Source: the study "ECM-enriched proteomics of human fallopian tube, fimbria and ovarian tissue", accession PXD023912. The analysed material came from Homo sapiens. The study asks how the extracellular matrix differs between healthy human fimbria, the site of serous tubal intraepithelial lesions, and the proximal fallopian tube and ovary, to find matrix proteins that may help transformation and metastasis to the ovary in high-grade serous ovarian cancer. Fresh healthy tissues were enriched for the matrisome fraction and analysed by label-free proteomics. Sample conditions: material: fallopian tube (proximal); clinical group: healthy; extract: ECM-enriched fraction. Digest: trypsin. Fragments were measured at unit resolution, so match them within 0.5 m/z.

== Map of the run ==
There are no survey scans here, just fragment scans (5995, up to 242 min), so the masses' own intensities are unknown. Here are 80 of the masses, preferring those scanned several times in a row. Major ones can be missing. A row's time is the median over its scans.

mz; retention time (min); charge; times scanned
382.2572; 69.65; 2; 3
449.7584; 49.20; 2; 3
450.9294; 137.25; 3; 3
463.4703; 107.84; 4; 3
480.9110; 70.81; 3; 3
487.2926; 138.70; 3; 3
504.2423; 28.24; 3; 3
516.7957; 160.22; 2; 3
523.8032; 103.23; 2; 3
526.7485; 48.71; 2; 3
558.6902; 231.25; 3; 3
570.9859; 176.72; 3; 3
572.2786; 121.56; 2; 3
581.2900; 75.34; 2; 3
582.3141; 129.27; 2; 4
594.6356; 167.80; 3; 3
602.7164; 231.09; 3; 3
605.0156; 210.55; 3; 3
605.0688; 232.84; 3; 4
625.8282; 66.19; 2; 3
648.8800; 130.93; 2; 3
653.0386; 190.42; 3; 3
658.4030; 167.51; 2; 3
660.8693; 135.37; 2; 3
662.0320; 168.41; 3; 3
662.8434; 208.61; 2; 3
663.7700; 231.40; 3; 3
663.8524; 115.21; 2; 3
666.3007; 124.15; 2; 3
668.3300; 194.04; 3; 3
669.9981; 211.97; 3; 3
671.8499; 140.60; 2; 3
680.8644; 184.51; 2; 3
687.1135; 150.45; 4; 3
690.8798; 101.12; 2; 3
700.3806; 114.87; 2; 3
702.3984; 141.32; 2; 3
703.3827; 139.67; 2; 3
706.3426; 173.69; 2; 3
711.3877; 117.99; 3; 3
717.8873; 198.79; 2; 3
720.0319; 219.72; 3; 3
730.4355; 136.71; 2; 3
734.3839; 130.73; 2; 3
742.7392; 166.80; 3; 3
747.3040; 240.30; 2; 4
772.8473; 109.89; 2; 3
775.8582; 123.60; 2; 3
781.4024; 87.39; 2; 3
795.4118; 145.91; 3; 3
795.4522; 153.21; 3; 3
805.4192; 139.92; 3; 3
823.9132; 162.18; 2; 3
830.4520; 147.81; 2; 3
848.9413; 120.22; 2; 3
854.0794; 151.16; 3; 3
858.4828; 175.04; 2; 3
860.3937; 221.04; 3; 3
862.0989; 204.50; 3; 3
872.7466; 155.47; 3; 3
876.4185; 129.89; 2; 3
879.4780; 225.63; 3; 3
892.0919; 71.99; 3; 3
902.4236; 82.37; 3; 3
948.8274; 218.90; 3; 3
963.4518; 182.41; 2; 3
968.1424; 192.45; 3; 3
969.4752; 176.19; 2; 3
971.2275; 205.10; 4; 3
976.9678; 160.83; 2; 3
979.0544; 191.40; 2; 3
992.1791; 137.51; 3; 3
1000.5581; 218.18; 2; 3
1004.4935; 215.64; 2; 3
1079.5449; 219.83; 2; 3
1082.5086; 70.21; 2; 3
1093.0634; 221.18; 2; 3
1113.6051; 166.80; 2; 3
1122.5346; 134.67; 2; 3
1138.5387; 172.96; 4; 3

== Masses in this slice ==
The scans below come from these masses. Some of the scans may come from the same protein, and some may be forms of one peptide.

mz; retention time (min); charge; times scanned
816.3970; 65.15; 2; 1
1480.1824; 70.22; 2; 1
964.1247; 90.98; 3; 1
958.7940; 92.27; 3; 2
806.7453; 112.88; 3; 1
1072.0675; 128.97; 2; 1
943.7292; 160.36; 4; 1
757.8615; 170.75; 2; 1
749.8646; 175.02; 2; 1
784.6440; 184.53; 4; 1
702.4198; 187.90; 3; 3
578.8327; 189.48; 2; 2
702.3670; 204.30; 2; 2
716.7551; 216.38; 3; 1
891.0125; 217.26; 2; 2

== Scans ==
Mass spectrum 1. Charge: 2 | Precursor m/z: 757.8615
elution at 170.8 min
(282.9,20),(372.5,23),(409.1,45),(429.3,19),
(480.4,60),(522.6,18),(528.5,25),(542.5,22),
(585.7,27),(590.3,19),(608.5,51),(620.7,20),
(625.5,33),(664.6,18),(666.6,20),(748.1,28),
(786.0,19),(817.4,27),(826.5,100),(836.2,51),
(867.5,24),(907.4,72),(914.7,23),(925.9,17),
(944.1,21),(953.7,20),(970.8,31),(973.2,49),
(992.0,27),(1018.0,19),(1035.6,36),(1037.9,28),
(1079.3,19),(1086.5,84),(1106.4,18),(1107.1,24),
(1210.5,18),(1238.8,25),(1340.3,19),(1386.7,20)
Leading candidate: ITDVIM[Oxidation]AFQAMCR
Match probability: 99%
From: Myosin-11 (MYH11, P35749)
Peak assignments: y(7) 826.5 | y(9) 1086.5 | b(8) 907.4 | y(4) 480.4 | y(5) 608.5 | y(8) 973.2 | y(3) 409.1 | b(9) 1035.6 | b(5) 542.5 | y(5)-H2O 590.3 | b(4) 429.3 | b(10) 1106.4

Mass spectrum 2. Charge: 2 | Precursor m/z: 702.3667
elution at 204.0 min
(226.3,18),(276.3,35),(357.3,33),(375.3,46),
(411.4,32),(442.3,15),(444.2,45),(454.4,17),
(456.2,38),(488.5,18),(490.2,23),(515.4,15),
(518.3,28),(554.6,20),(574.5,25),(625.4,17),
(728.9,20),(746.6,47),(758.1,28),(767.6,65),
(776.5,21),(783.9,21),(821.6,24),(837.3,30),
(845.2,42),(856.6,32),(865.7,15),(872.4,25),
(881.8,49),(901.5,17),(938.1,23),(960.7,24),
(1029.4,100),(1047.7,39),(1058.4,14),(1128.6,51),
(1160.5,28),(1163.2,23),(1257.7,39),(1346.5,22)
Leading candidate: [Carbamyl]-SLLSDVEELVEK
Match probability: 85%
From: Laminin subunit alpha-4 (LAMA4, Q16363)
Peak assignments: b(9) 1029.4 | b(10) 1128.6 | y(6) 746.6 | y(3) 375.3 | b(4) 444.2 | y(7) 845.2 | b(11) 1257.7 | y(9) 1047.7 | y(2) 276.3 | b(3) 357.3 | y(10) 1160.5 | y(8) 960.7 | y(4) 488.5 | b(2)-H2O 226.3 | y(9)-H2O++ 515.4

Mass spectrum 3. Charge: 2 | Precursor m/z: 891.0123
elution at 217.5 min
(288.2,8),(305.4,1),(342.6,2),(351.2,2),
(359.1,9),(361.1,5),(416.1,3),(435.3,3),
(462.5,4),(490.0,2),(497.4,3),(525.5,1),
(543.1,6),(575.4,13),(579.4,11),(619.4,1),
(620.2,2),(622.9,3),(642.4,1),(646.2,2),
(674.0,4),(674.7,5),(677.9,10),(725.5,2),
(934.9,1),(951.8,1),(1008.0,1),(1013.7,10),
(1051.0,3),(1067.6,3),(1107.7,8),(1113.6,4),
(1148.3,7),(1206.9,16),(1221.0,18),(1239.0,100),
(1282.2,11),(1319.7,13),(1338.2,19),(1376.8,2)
Leading candidate: TGEKVKVEHVVSVLEK
Match probability: 90%
From: UDP-glucose:glycoprotein glucosyltransferase 1 (UGGT1, Q9NYU2)
Peak assignments: b(11) 1206.9 | y(5) 575.4 | b(3) 288.2 | b(10) 1107.7 | b(5)-H2O 497.4 | b(4) 416.1 | b(7)-NH3 725.5

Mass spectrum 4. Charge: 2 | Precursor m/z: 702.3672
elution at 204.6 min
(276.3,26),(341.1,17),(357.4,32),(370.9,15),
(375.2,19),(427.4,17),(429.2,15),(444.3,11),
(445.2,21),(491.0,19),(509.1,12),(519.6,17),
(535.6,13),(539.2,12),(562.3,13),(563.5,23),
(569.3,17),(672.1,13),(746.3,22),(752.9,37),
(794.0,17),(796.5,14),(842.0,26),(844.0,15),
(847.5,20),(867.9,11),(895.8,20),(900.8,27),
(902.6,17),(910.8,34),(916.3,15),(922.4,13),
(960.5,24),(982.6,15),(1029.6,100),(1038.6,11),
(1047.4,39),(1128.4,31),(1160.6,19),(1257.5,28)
Same precursor as scan 2. The peaks in common include scan 2's b(10), b(11), y(2), y(3), y(6), y(8), y(9) and y(10).
Leading candidate: [Carbamyl]-SLLSDVEELVEK
Match probability: 90%
From: Laminin subunit alpha-4 (LAMA4, Q16363)
Peak assignments: b(9) 1029.6 | y(9) 1047.4 | b(3) 357.4 | b(10) 1128.4 | b(11) 1257.5 | y(2) 276.3 | y(8) 960.5 | y(6) 746.3 | y(10) 1160.6 | y(3) 375.2 | b(8) 916.3 | b(4) 444.3

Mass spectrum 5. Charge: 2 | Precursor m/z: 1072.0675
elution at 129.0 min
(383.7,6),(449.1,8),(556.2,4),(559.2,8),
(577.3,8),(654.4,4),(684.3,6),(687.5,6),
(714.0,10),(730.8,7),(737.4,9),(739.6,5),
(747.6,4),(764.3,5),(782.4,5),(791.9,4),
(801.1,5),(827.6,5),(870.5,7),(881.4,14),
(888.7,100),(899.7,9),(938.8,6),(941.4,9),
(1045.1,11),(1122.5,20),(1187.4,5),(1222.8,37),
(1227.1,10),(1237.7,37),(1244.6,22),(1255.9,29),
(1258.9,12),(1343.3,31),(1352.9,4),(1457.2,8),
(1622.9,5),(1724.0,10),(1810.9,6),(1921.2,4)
Leading candidate: SLTQGSLIVGDLAPVN[Deamidated]GTSQGK
Match probability: 85%
From: Basement membrane-specific heparan sulfate proteoglycan core protein (HSPG2, P98160)
Peak assignments: y(9) 888.7 | b(13)-H2O 1237.7 | b(13) 1255.9 | y(13) 1244.6 | b(9) 899.7 | y(6) 577.3 | y(15) 1457.2 | y(9)-H2O 870.5 | b(10)-H2O 938.8 | b(7) 687.5 | b(8)-H2O 782.4 | b(14) 1352.9

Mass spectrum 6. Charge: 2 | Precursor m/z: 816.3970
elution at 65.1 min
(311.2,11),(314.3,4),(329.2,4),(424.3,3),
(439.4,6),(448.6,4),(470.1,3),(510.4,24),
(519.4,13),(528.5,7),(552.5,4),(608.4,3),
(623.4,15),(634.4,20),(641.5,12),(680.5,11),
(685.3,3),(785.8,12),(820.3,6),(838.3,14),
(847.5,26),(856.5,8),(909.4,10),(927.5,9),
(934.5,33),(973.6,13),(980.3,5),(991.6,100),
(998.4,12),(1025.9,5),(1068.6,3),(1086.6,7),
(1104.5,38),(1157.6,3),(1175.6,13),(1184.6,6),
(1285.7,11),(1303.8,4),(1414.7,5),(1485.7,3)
Leading candidate: EAQQALGSAAADATEAK
Match probability: 99%
From: Laminin subunit gamma-1 (LAMC1, P11047)
Peak assignments: y(11) 991.6 | y(12) 1104.5 | y(10) 934.5 | y(9) 847.5 | b(5)-H2O 510.4 | y(6) 634.4 | b(6)-H2O 623.4 | y(5) 519.4 | y(13) 1175.6 | y(11)-H2O 973.6 | b(6) 641.5 | b(11) 998.4 | b(3)-H2O 311.2 | b(7)-H2O 680.5 | b(14) 1285.7 | b(10)-H2O 909.4 | b(10) 927.5 | b(9) 856.5 | b(5) 528.5 | y(12)-H2O 1086.6 | b(4)-H2O 439.4 | b(13) 1184.6 | y(14) 1303.8 | y(9)++ 424.3 | y(13)-H2O 1157.6 | b(16) 1485.7

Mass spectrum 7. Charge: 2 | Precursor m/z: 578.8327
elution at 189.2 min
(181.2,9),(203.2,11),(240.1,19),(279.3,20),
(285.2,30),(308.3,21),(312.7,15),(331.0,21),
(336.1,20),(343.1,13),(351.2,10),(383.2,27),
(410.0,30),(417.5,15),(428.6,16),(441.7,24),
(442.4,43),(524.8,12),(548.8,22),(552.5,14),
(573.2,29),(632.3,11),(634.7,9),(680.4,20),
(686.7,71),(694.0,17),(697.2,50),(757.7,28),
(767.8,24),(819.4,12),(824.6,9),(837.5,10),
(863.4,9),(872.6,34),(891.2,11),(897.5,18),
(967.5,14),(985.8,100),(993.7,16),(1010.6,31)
Leading candidate: [Carbamyl]-QLDALLEALK
Match probability: 85%
From: Laminin subunit beta-2 (LAMB2, P55268)
Peak assignments: y(9) 985.8 | y(6) 686.7 | b(6) 697.2 | y(8) 872.6 | b(9) 1010.6 | b(2) 285.2 | y(5) 573.2 | y(7) 757.7 | b(3)-NH3 383.2 | y(3) 331.0 | b(6)-NH3 680.4 | b(8) 897.5 | y(9)-H2O 967.5

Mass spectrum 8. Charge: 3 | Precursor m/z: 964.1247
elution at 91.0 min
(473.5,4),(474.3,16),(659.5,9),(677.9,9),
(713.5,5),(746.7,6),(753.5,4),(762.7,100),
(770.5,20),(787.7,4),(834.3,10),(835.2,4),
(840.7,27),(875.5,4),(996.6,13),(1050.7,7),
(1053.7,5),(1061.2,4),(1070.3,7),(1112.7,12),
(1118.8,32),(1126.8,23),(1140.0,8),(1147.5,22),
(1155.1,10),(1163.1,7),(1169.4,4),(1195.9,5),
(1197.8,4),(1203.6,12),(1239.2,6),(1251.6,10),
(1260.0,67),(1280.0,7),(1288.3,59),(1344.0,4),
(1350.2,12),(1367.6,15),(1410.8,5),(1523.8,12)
Leading candidate: GEQGP[Oxidation]P[Oxidation]GPP[Oxidation]GFQGLP[Oxidation]GPSGPAGEVGKP[Oxidation]GER
Match probability: 30%
Alternative assignments: GEQGPP[Oxidation]GP[Oxidation]P[Oxidation]GFQGLP[Oxidation]GPSGPAGEVGKP[Oxidation]GER 5%
Too few site-determining ions to place the modification firmly.
From: Collagen alpha-2(I) chain (COL1A2, P08123), if the peptide is right
Peak assignments, assuming the first: y(16)++ 762.7 | y(26)++ 1260.0 | y(27)++ 1288.3 | y(23)++ 1118.8 | y(26)+++ 840.7 | y(24)++ 1147.5 | y(4) 474.3 | b(14) 1367.6 | y(16) 1523.8 | y(25)++ 1203.6 | y(11) 1112.7 | y(6) 659.5 | y(22)++ 1070.3 | y(15) 1410.8 | y(22)-H2O++ 1061.2 | y(16)-H2O++ 753.5 | b(12) 1197.8

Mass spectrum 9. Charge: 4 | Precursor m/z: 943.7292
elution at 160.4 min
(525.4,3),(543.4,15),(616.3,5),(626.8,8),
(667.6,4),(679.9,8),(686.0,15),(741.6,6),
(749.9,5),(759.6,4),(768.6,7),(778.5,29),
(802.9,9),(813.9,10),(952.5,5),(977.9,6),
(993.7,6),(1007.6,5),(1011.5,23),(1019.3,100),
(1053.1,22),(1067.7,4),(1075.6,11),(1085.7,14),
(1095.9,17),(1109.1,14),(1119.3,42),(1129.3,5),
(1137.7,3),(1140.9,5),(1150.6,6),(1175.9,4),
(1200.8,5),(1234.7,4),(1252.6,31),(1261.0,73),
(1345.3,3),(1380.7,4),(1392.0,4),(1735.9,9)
Leading candidate: GFP[Oxidation]GLQGPAGLP[Oxidation]GAP[Oxidation]GISLPSLIAGQP[Oxidation]GDP[Oxidation]GRP[Oxidation]GLDGER
Match probability: 35%
From: Collagen alpha-6(IV) chain (COL4A6, Q14031), if the peptide is right
Peak assignments: y(20)++ 1019.3 | y(25)++ 1261.0 | y(22)++ 1119.3 | b(14) 1252.6 | b(11) 1011.5 | y(33)+++ 1053.1 | y(34)+++ 1095.9 | y(10)++ 543.4 | y(13)++ 686.0 | b(24)++ 1109.1 | y(10) 1085.7 | y(21)++ 1075.6 | y(16)++ 813.9 | b(19) 1735.9 | y(20)+++ 679.9 | y(30)+++ 977.9 | y(11) 1200.8 | b(6) 616.3 | y(14)++ 749.9 | y(23)++ 1175.9 | b(14)-H2O 1234.7 | b(25)++ 1137.7

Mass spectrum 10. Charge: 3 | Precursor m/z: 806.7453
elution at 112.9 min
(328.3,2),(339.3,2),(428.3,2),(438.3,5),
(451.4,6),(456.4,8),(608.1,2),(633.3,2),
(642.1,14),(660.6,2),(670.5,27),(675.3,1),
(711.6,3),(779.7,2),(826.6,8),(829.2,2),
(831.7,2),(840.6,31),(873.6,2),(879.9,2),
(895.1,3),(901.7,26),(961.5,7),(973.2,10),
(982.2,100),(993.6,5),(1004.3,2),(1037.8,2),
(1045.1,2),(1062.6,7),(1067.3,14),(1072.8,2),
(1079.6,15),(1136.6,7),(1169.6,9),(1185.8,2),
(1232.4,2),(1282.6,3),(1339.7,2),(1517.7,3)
Leading candidate: GEVGLP[Oxidation]GLSGPVGPP[Oxidation]GNP[Oxidation]GANGLTGAK
Match probability: 35%
Alternative assignments: GEVGLP[Oxidation]GLSGPVGP[Oxidation]PGNP[Oxidation]GANGLTGAK 5%
Too few site-determining ions to place the modification firmly.
From: Collagen alpha-2(I) chain (COL1A2, P08123), if the peptide is right
Peak assignments, assuming the first: y(22)++ 982.2 | y(19)++ 840.6 | y(15)++ 670.5 | y(10) 901.7 | b(12) 1079.6 | y(24)++ 1067.3 | y(14)++ 642.1 | y(22)-H2O++ 973.2 | b(5) 456.4 | b(9) 826.6 | b(12)-NH3 1062.6 | b(13) 1136.6 | y(10)++ 451.4 | b(5)-H2O 438.3 | b(17) 1517.7 | y(14) 1282.6 | y(15) 1339.7

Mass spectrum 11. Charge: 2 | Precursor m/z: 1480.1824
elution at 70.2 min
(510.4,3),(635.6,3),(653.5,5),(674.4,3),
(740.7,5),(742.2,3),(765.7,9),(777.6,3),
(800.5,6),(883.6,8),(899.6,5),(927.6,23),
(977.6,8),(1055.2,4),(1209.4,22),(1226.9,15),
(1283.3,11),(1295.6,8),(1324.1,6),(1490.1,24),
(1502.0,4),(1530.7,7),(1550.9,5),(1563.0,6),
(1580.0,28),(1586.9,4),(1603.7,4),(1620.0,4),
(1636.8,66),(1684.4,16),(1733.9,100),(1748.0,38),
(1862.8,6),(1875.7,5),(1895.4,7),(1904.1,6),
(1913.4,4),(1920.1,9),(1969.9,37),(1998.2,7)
Leading candidate: not identified

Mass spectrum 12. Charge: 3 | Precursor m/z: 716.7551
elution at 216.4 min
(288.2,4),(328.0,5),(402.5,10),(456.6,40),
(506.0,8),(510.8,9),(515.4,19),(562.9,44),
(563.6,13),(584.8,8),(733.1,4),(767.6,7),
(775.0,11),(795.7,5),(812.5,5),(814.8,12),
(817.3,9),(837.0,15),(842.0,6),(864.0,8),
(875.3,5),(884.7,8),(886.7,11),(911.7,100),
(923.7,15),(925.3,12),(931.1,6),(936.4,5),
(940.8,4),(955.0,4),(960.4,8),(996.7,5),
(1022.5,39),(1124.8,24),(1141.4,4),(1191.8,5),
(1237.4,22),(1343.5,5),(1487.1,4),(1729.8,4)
Leading candidate: [Carbamyl]-AQASAQLVIQALPSVLINIR
Match probability: 35%
From: Basement membrane-specific heparan sulfate proteoglycan core protein (HSPG2, P98160), if the peptide is right
Peak assignments: y(8) 911.7 | b(11)++ 562.9 | y(8)++ 456.6 | b(11) 1124.8 | y(4) 515.4 | b(9) 925.3 | y(7) 814.8 | y(14)++ 775.0 | y(3) 402.5 | b(16)++ 817.3 | b(18)++ 931.1 | b(8) 812.5 | y(2) 288.2

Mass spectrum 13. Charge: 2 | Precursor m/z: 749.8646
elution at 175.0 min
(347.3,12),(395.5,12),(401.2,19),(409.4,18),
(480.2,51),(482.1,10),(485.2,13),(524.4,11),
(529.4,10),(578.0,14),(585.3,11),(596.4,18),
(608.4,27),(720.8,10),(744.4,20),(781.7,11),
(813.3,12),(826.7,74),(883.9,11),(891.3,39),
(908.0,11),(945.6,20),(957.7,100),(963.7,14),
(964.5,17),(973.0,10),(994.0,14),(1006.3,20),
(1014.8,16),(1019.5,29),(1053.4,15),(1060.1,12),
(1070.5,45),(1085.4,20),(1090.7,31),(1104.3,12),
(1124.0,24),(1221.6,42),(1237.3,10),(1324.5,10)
Relative to scan 1, the neutral mass is about 15.99 Da lighter. Recurring here: that scan's y(3), y(4), y(5) and y(7). Shifted by that mass: that scan's b(8) to 891.3, b(9) to 1019.5, b(10) to 1090.7, y(8) to 957.7, y(9) to 1070.5.
Leading candidate: ITDVIMAFQAMCR
Match probability: 99%
From: Myosin-11 (MYH11, P35749)
Peak assignments: y(8) 957.7 | y(7) 826.7 | y(4) 480.2 | y(9) 1070.5 | b(11) 1221.6 | b(8) 891.3 | b(10) 1090.7 | b(9) 1019.5 | y(5) 608.4 | b(7) 744.4 | a(4) 401.2 | y(3) 409.4 | b(5)-H2O 524.4 | y(10)++ 585.3

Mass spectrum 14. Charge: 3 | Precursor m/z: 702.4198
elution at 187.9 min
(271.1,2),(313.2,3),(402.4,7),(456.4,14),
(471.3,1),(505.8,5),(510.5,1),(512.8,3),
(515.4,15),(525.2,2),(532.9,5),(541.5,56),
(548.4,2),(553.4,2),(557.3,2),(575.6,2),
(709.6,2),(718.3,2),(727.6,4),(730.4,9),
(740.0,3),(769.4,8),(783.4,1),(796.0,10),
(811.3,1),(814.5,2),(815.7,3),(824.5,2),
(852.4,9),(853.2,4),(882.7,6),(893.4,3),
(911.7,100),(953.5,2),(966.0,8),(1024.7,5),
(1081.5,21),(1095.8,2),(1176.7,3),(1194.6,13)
Leading candidate: AQASAQLVIQALPSVLINIR
Match probability: 99%
From: Basement membrane-specific heparan sulfate proteoglycan core protein (HSPG2, P98160)
Peak assignments: y(8) 911.7 | b(11)++ 541.5 | b(11) 1081.5 | y(4) 515.4 | y(8)++ 456.4 | b(12) 1194.6 | b(16)++ 796.0 | b(17)++ 852.4 | b(15)-H2O++ 730.4 | b(8) 769.4 | b(19)++ 966.0 | y(3) 402.4 | b(9) 882.7 | y(9) 1024.7 | b(10)++ 505.8 | y(6) 727.6 | y(9)++ 512.8 | b(12)-H2O 1176.7 | y(10) 1095.8 | b(3) 271.1 | b(6) 557.3

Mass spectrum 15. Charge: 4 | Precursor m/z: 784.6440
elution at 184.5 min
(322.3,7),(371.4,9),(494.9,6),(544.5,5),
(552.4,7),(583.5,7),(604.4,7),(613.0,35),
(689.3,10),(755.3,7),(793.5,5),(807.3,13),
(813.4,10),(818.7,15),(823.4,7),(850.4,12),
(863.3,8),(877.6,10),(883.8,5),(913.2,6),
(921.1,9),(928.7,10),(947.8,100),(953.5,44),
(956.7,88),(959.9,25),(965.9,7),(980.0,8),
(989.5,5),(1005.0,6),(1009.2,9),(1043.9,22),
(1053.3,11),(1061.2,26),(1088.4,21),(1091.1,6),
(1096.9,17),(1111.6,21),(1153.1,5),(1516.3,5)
Leading candidate: LQELESLIANLGTGDEMVTDQAFEDRLK
Match probability: 90%
From: Laminin subunit gamma-1 (LAMC1, P11047)
Peak assignments: y(17)++ 956.7 | y(19)-H2O++ 1061.2 | b(10) 1111.6 | y(20)-H2O++ or y(20)-NH3++ 1096.9 | y(6) 807.3 | b(7) 813.4 | y(15)++ 877.6 | y(21)-H2O++ 1153.1 | y(8)-NH3 989.5

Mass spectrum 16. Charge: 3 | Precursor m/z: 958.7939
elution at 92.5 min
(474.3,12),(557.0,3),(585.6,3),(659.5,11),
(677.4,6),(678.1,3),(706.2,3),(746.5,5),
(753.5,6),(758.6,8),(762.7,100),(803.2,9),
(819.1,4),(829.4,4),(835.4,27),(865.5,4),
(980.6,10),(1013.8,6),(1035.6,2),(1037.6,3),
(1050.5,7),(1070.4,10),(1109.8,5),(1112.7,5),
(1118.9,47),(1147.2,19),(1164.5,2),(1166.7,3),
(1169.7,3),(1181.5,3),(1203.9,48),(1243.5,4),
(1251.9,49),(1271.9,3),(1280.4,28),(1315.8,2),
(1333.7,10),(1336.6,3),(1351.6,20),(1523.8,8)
Leading candidate: GEQGPP[Oxidation]GPP[Oxidation]GFQGLP[Oxidation]GPSGPAGEVGKP[Oxidation]GER
Match probability: 70%
From: Collagen alpha-2(I) chain (COL1A2, P08123), if the peptide is right
Peak assignments: y(16)++ 762.7 | y(26)++ 1251.9 | y(25)++ 1203.9 | y(23)++ 1118.9 | y(27)++ 1280.4 | y(26)+++ 835.4 | b(14) 1351.6 | y(24)++ 1147.2 | y(4) 474.3 | y(6) 659.5 | b(14)-H2O 1333.7 | y(22)++ 1070.4 | y(25)+++ 803.2 | y(7) 758.6 | y(16) 1523.8 | y(14)++ 677.4 | y(21)++ 1013.8 | y(11) 1112.7 | y(23)-H2O++ 1109.8 | y(17)++ 819.1 | y(12) 1169.7 | b(12) 1181.5 | y(11)++ 557.0 | y(15)++ 706.2 | b(11)-H2O 1035.6

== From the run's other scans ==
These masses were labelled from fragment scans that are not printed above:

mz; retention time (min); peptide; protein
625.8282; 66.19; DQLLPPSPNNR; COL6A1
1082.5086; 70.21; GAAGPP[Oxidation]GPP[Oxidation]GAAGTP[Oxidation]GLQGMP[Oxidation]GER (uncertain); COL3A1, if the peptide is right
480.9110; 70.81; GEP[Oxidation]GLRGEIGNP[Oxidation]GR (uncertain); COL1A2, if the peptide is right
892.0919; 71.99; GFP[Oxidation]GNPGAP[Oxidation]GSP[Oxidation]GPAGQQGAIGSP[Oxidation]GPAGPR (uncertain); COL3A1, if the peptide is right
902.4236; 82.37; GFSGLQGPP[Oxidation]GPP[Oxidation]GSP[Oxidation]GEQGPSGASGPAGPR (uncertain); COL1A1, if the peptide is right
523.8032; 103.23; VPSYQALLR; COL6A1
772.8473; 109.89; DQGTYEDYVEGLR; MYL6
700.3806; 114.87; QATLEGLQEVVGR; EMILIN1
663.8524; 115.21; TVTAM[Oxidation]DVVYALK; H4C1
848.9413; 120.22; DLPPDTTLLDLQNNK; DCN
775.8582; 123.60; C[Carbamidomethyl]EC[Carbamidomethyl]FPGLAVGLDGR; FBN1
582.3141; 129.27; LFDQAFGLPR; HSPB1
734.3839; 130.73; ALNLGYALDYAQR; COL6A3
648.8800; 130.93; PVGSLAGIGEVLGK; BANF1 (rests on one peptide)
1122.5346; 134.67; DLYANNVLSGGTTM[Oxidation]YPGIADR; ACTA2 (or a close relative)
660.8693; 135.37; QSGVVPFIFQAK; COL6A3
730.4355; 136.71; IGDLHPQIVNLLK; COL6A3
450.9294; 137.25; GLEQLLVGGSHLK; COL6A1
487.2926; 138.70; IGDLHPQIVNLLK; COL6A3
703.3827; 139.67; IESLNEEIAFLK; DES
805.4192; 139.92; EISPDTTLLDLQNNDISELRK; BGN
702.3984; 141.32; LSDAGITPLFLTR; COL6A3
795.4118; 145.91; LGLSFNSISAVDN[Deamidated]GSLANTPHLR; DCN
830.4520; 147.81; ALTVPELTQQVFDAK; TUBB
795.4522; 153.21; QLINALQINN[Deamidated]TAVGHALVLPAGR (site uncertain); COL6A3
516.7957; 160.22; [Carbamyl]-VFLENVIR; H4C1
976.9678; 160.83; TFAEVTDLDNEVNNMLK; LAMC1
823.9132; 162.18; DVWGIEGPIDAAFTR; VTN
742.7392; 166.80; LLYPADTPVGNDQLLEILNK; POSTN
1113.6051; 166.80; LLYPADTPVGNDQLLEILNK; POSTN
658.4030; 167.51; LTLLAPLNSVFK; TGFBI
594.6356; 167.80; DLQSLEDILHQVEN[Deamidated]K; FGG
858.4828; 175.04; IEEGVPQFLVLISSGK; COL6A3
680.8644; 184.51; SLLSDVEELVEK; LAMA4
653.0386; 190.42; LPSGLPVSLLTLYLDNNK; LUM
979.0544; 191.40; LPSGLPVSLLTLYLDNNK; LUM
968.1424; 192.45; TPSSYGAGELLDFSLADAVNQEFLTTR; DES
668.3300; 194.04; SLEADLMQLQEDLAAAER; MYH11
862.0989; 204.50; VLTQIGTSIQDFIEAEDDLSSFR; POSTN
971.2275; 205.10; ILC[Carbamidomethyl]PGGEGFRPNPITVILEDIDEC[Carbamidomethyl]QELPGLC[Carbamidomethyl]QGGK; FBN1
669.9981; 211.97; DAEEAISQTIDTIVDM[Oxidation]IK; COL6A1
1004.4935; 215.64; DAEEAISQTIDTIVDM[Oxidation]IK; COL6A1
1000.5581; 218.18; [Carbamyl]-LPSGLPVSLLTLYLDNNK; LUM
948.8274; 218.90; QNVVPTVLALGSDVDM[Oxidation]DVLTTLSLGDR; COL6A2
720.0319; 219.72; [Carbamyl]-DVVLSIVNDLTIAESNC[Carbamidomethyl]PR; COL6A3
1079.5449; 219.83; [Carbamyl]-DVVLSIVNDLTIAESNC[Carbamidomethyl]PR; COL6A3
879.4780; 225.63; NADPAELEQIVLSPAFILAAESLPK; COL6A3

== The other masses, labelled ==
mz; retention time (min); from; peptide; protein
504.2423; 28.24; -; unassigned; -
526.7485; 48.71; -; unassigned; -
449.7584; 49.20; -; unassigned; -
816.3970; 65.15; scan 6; EAQQALGSAAADATEAK; LAMC1
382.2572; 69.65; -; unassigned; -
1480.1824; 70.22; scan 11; unassigned; -
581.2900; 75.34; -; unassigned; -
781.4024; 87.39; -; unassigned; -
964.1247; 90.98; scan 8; GEQGP[Oxidation]P[Oxidation]GPP[Oxidation]GFQGLP[Oxidation]GPSGPAGEVGKP[Oxidation]GER (only a guess); COL1A2, if the peptide is right
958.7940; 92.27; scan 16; GEQGPP[Oxidation]GPP[Oxidation]GFQGLP[Oxidation]GPSGPAGEVGKP[Oxidation]GER (uncertain); COL1A2, if the peptide is right
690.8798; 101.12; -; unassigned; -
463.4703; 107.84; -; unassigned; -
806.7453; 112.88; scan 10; GEVGLP[Oxidation]GLSGPVGPP[Oxidation]GNP[Oxidation]GANGLTGAK (only a guess); COL1A2, if the peptide is right
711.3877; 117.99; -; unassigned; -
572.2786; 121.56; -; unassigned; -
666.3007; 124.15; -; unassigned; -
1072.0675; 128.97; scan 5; SLTQGSLIVGDLAPVN[Deamidated]GTSQGK; HSPG2
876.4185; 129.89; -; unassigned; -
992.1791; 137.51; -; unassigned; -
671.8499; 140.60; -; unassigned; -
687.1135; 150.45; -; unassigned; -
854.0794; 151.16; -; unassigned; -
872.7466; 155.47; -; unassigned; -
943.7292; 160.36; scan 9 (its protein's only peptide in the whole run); GFP[Oxidation]GLQGPAGLP[Oxidation]GAP[Oxidation]GISLPSLIAGQP[Oxidation]GDP[Oxidation]GRP[Oxidation]GLDGER (only a guess); COL4A6, if the peptide is right (rests on one peptide)
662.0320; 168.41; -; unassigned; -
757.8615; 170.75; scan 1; ITDVIM[Oxidation]AFQAMCR; MYH11
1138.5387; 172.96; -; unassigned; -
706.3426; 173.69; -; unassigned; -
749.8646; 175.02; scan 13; ITDVIMAFQAMCR; MYH11
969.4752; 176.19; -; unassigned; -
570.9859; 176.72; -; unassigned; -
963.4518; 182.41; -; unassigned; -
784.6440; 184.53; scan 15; LQELESLIANLGTGDEMVTDQAFEDRLK; LAMC1
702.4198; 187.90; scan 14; AQASAQLVIQALPSVLINIR; HSPG2
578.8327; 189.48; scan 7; [Carbamyl]-QLDALLEALK; LAMB2
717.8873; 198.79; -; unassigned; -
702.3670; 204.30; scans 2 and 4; [Carbamyl]-SLLSDVEELVEK; LAMA4
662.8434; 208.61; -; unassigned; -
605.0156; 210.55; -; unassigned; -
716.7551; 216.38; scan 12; [Carbamyl]-AQASAQLVIQALPSVLINIR (only a guess); HSPG2, if the peptide is right
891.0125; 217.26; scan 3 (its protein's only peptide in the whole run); TGEKVKVEHVVSVLEK; UGGT1 (rests on one peptide)
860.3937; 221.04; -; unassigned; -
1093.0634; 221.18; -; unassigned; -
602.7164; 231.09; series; likely a PEG-type polymer or detergent, one of a series 44.026 Da apart in neutral mass; -
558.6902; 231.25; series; likely a PEG-type polymer or detergent, one of a series 44.026 Da apart in neutral mass; -
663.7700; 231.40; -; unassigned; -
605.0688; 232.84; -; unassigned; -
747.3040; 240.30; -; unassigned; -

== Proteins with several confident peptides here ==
- Scans 5 and 14: 2 peptides of Basement membrane-specific heparan sulfate proteoglycan core protein (HSPG2, P98160). These scans cover residues 3475-3494 and 3765-3786 of its 4391 residues. Scan 12 may belong here too.
- Scans 6 and 15: 2 peptides of Laminin subunit gamma-1 (LAMC1, P11047). These scans cover residues 1049-1076 and 1407-1423 of its 1609 residues.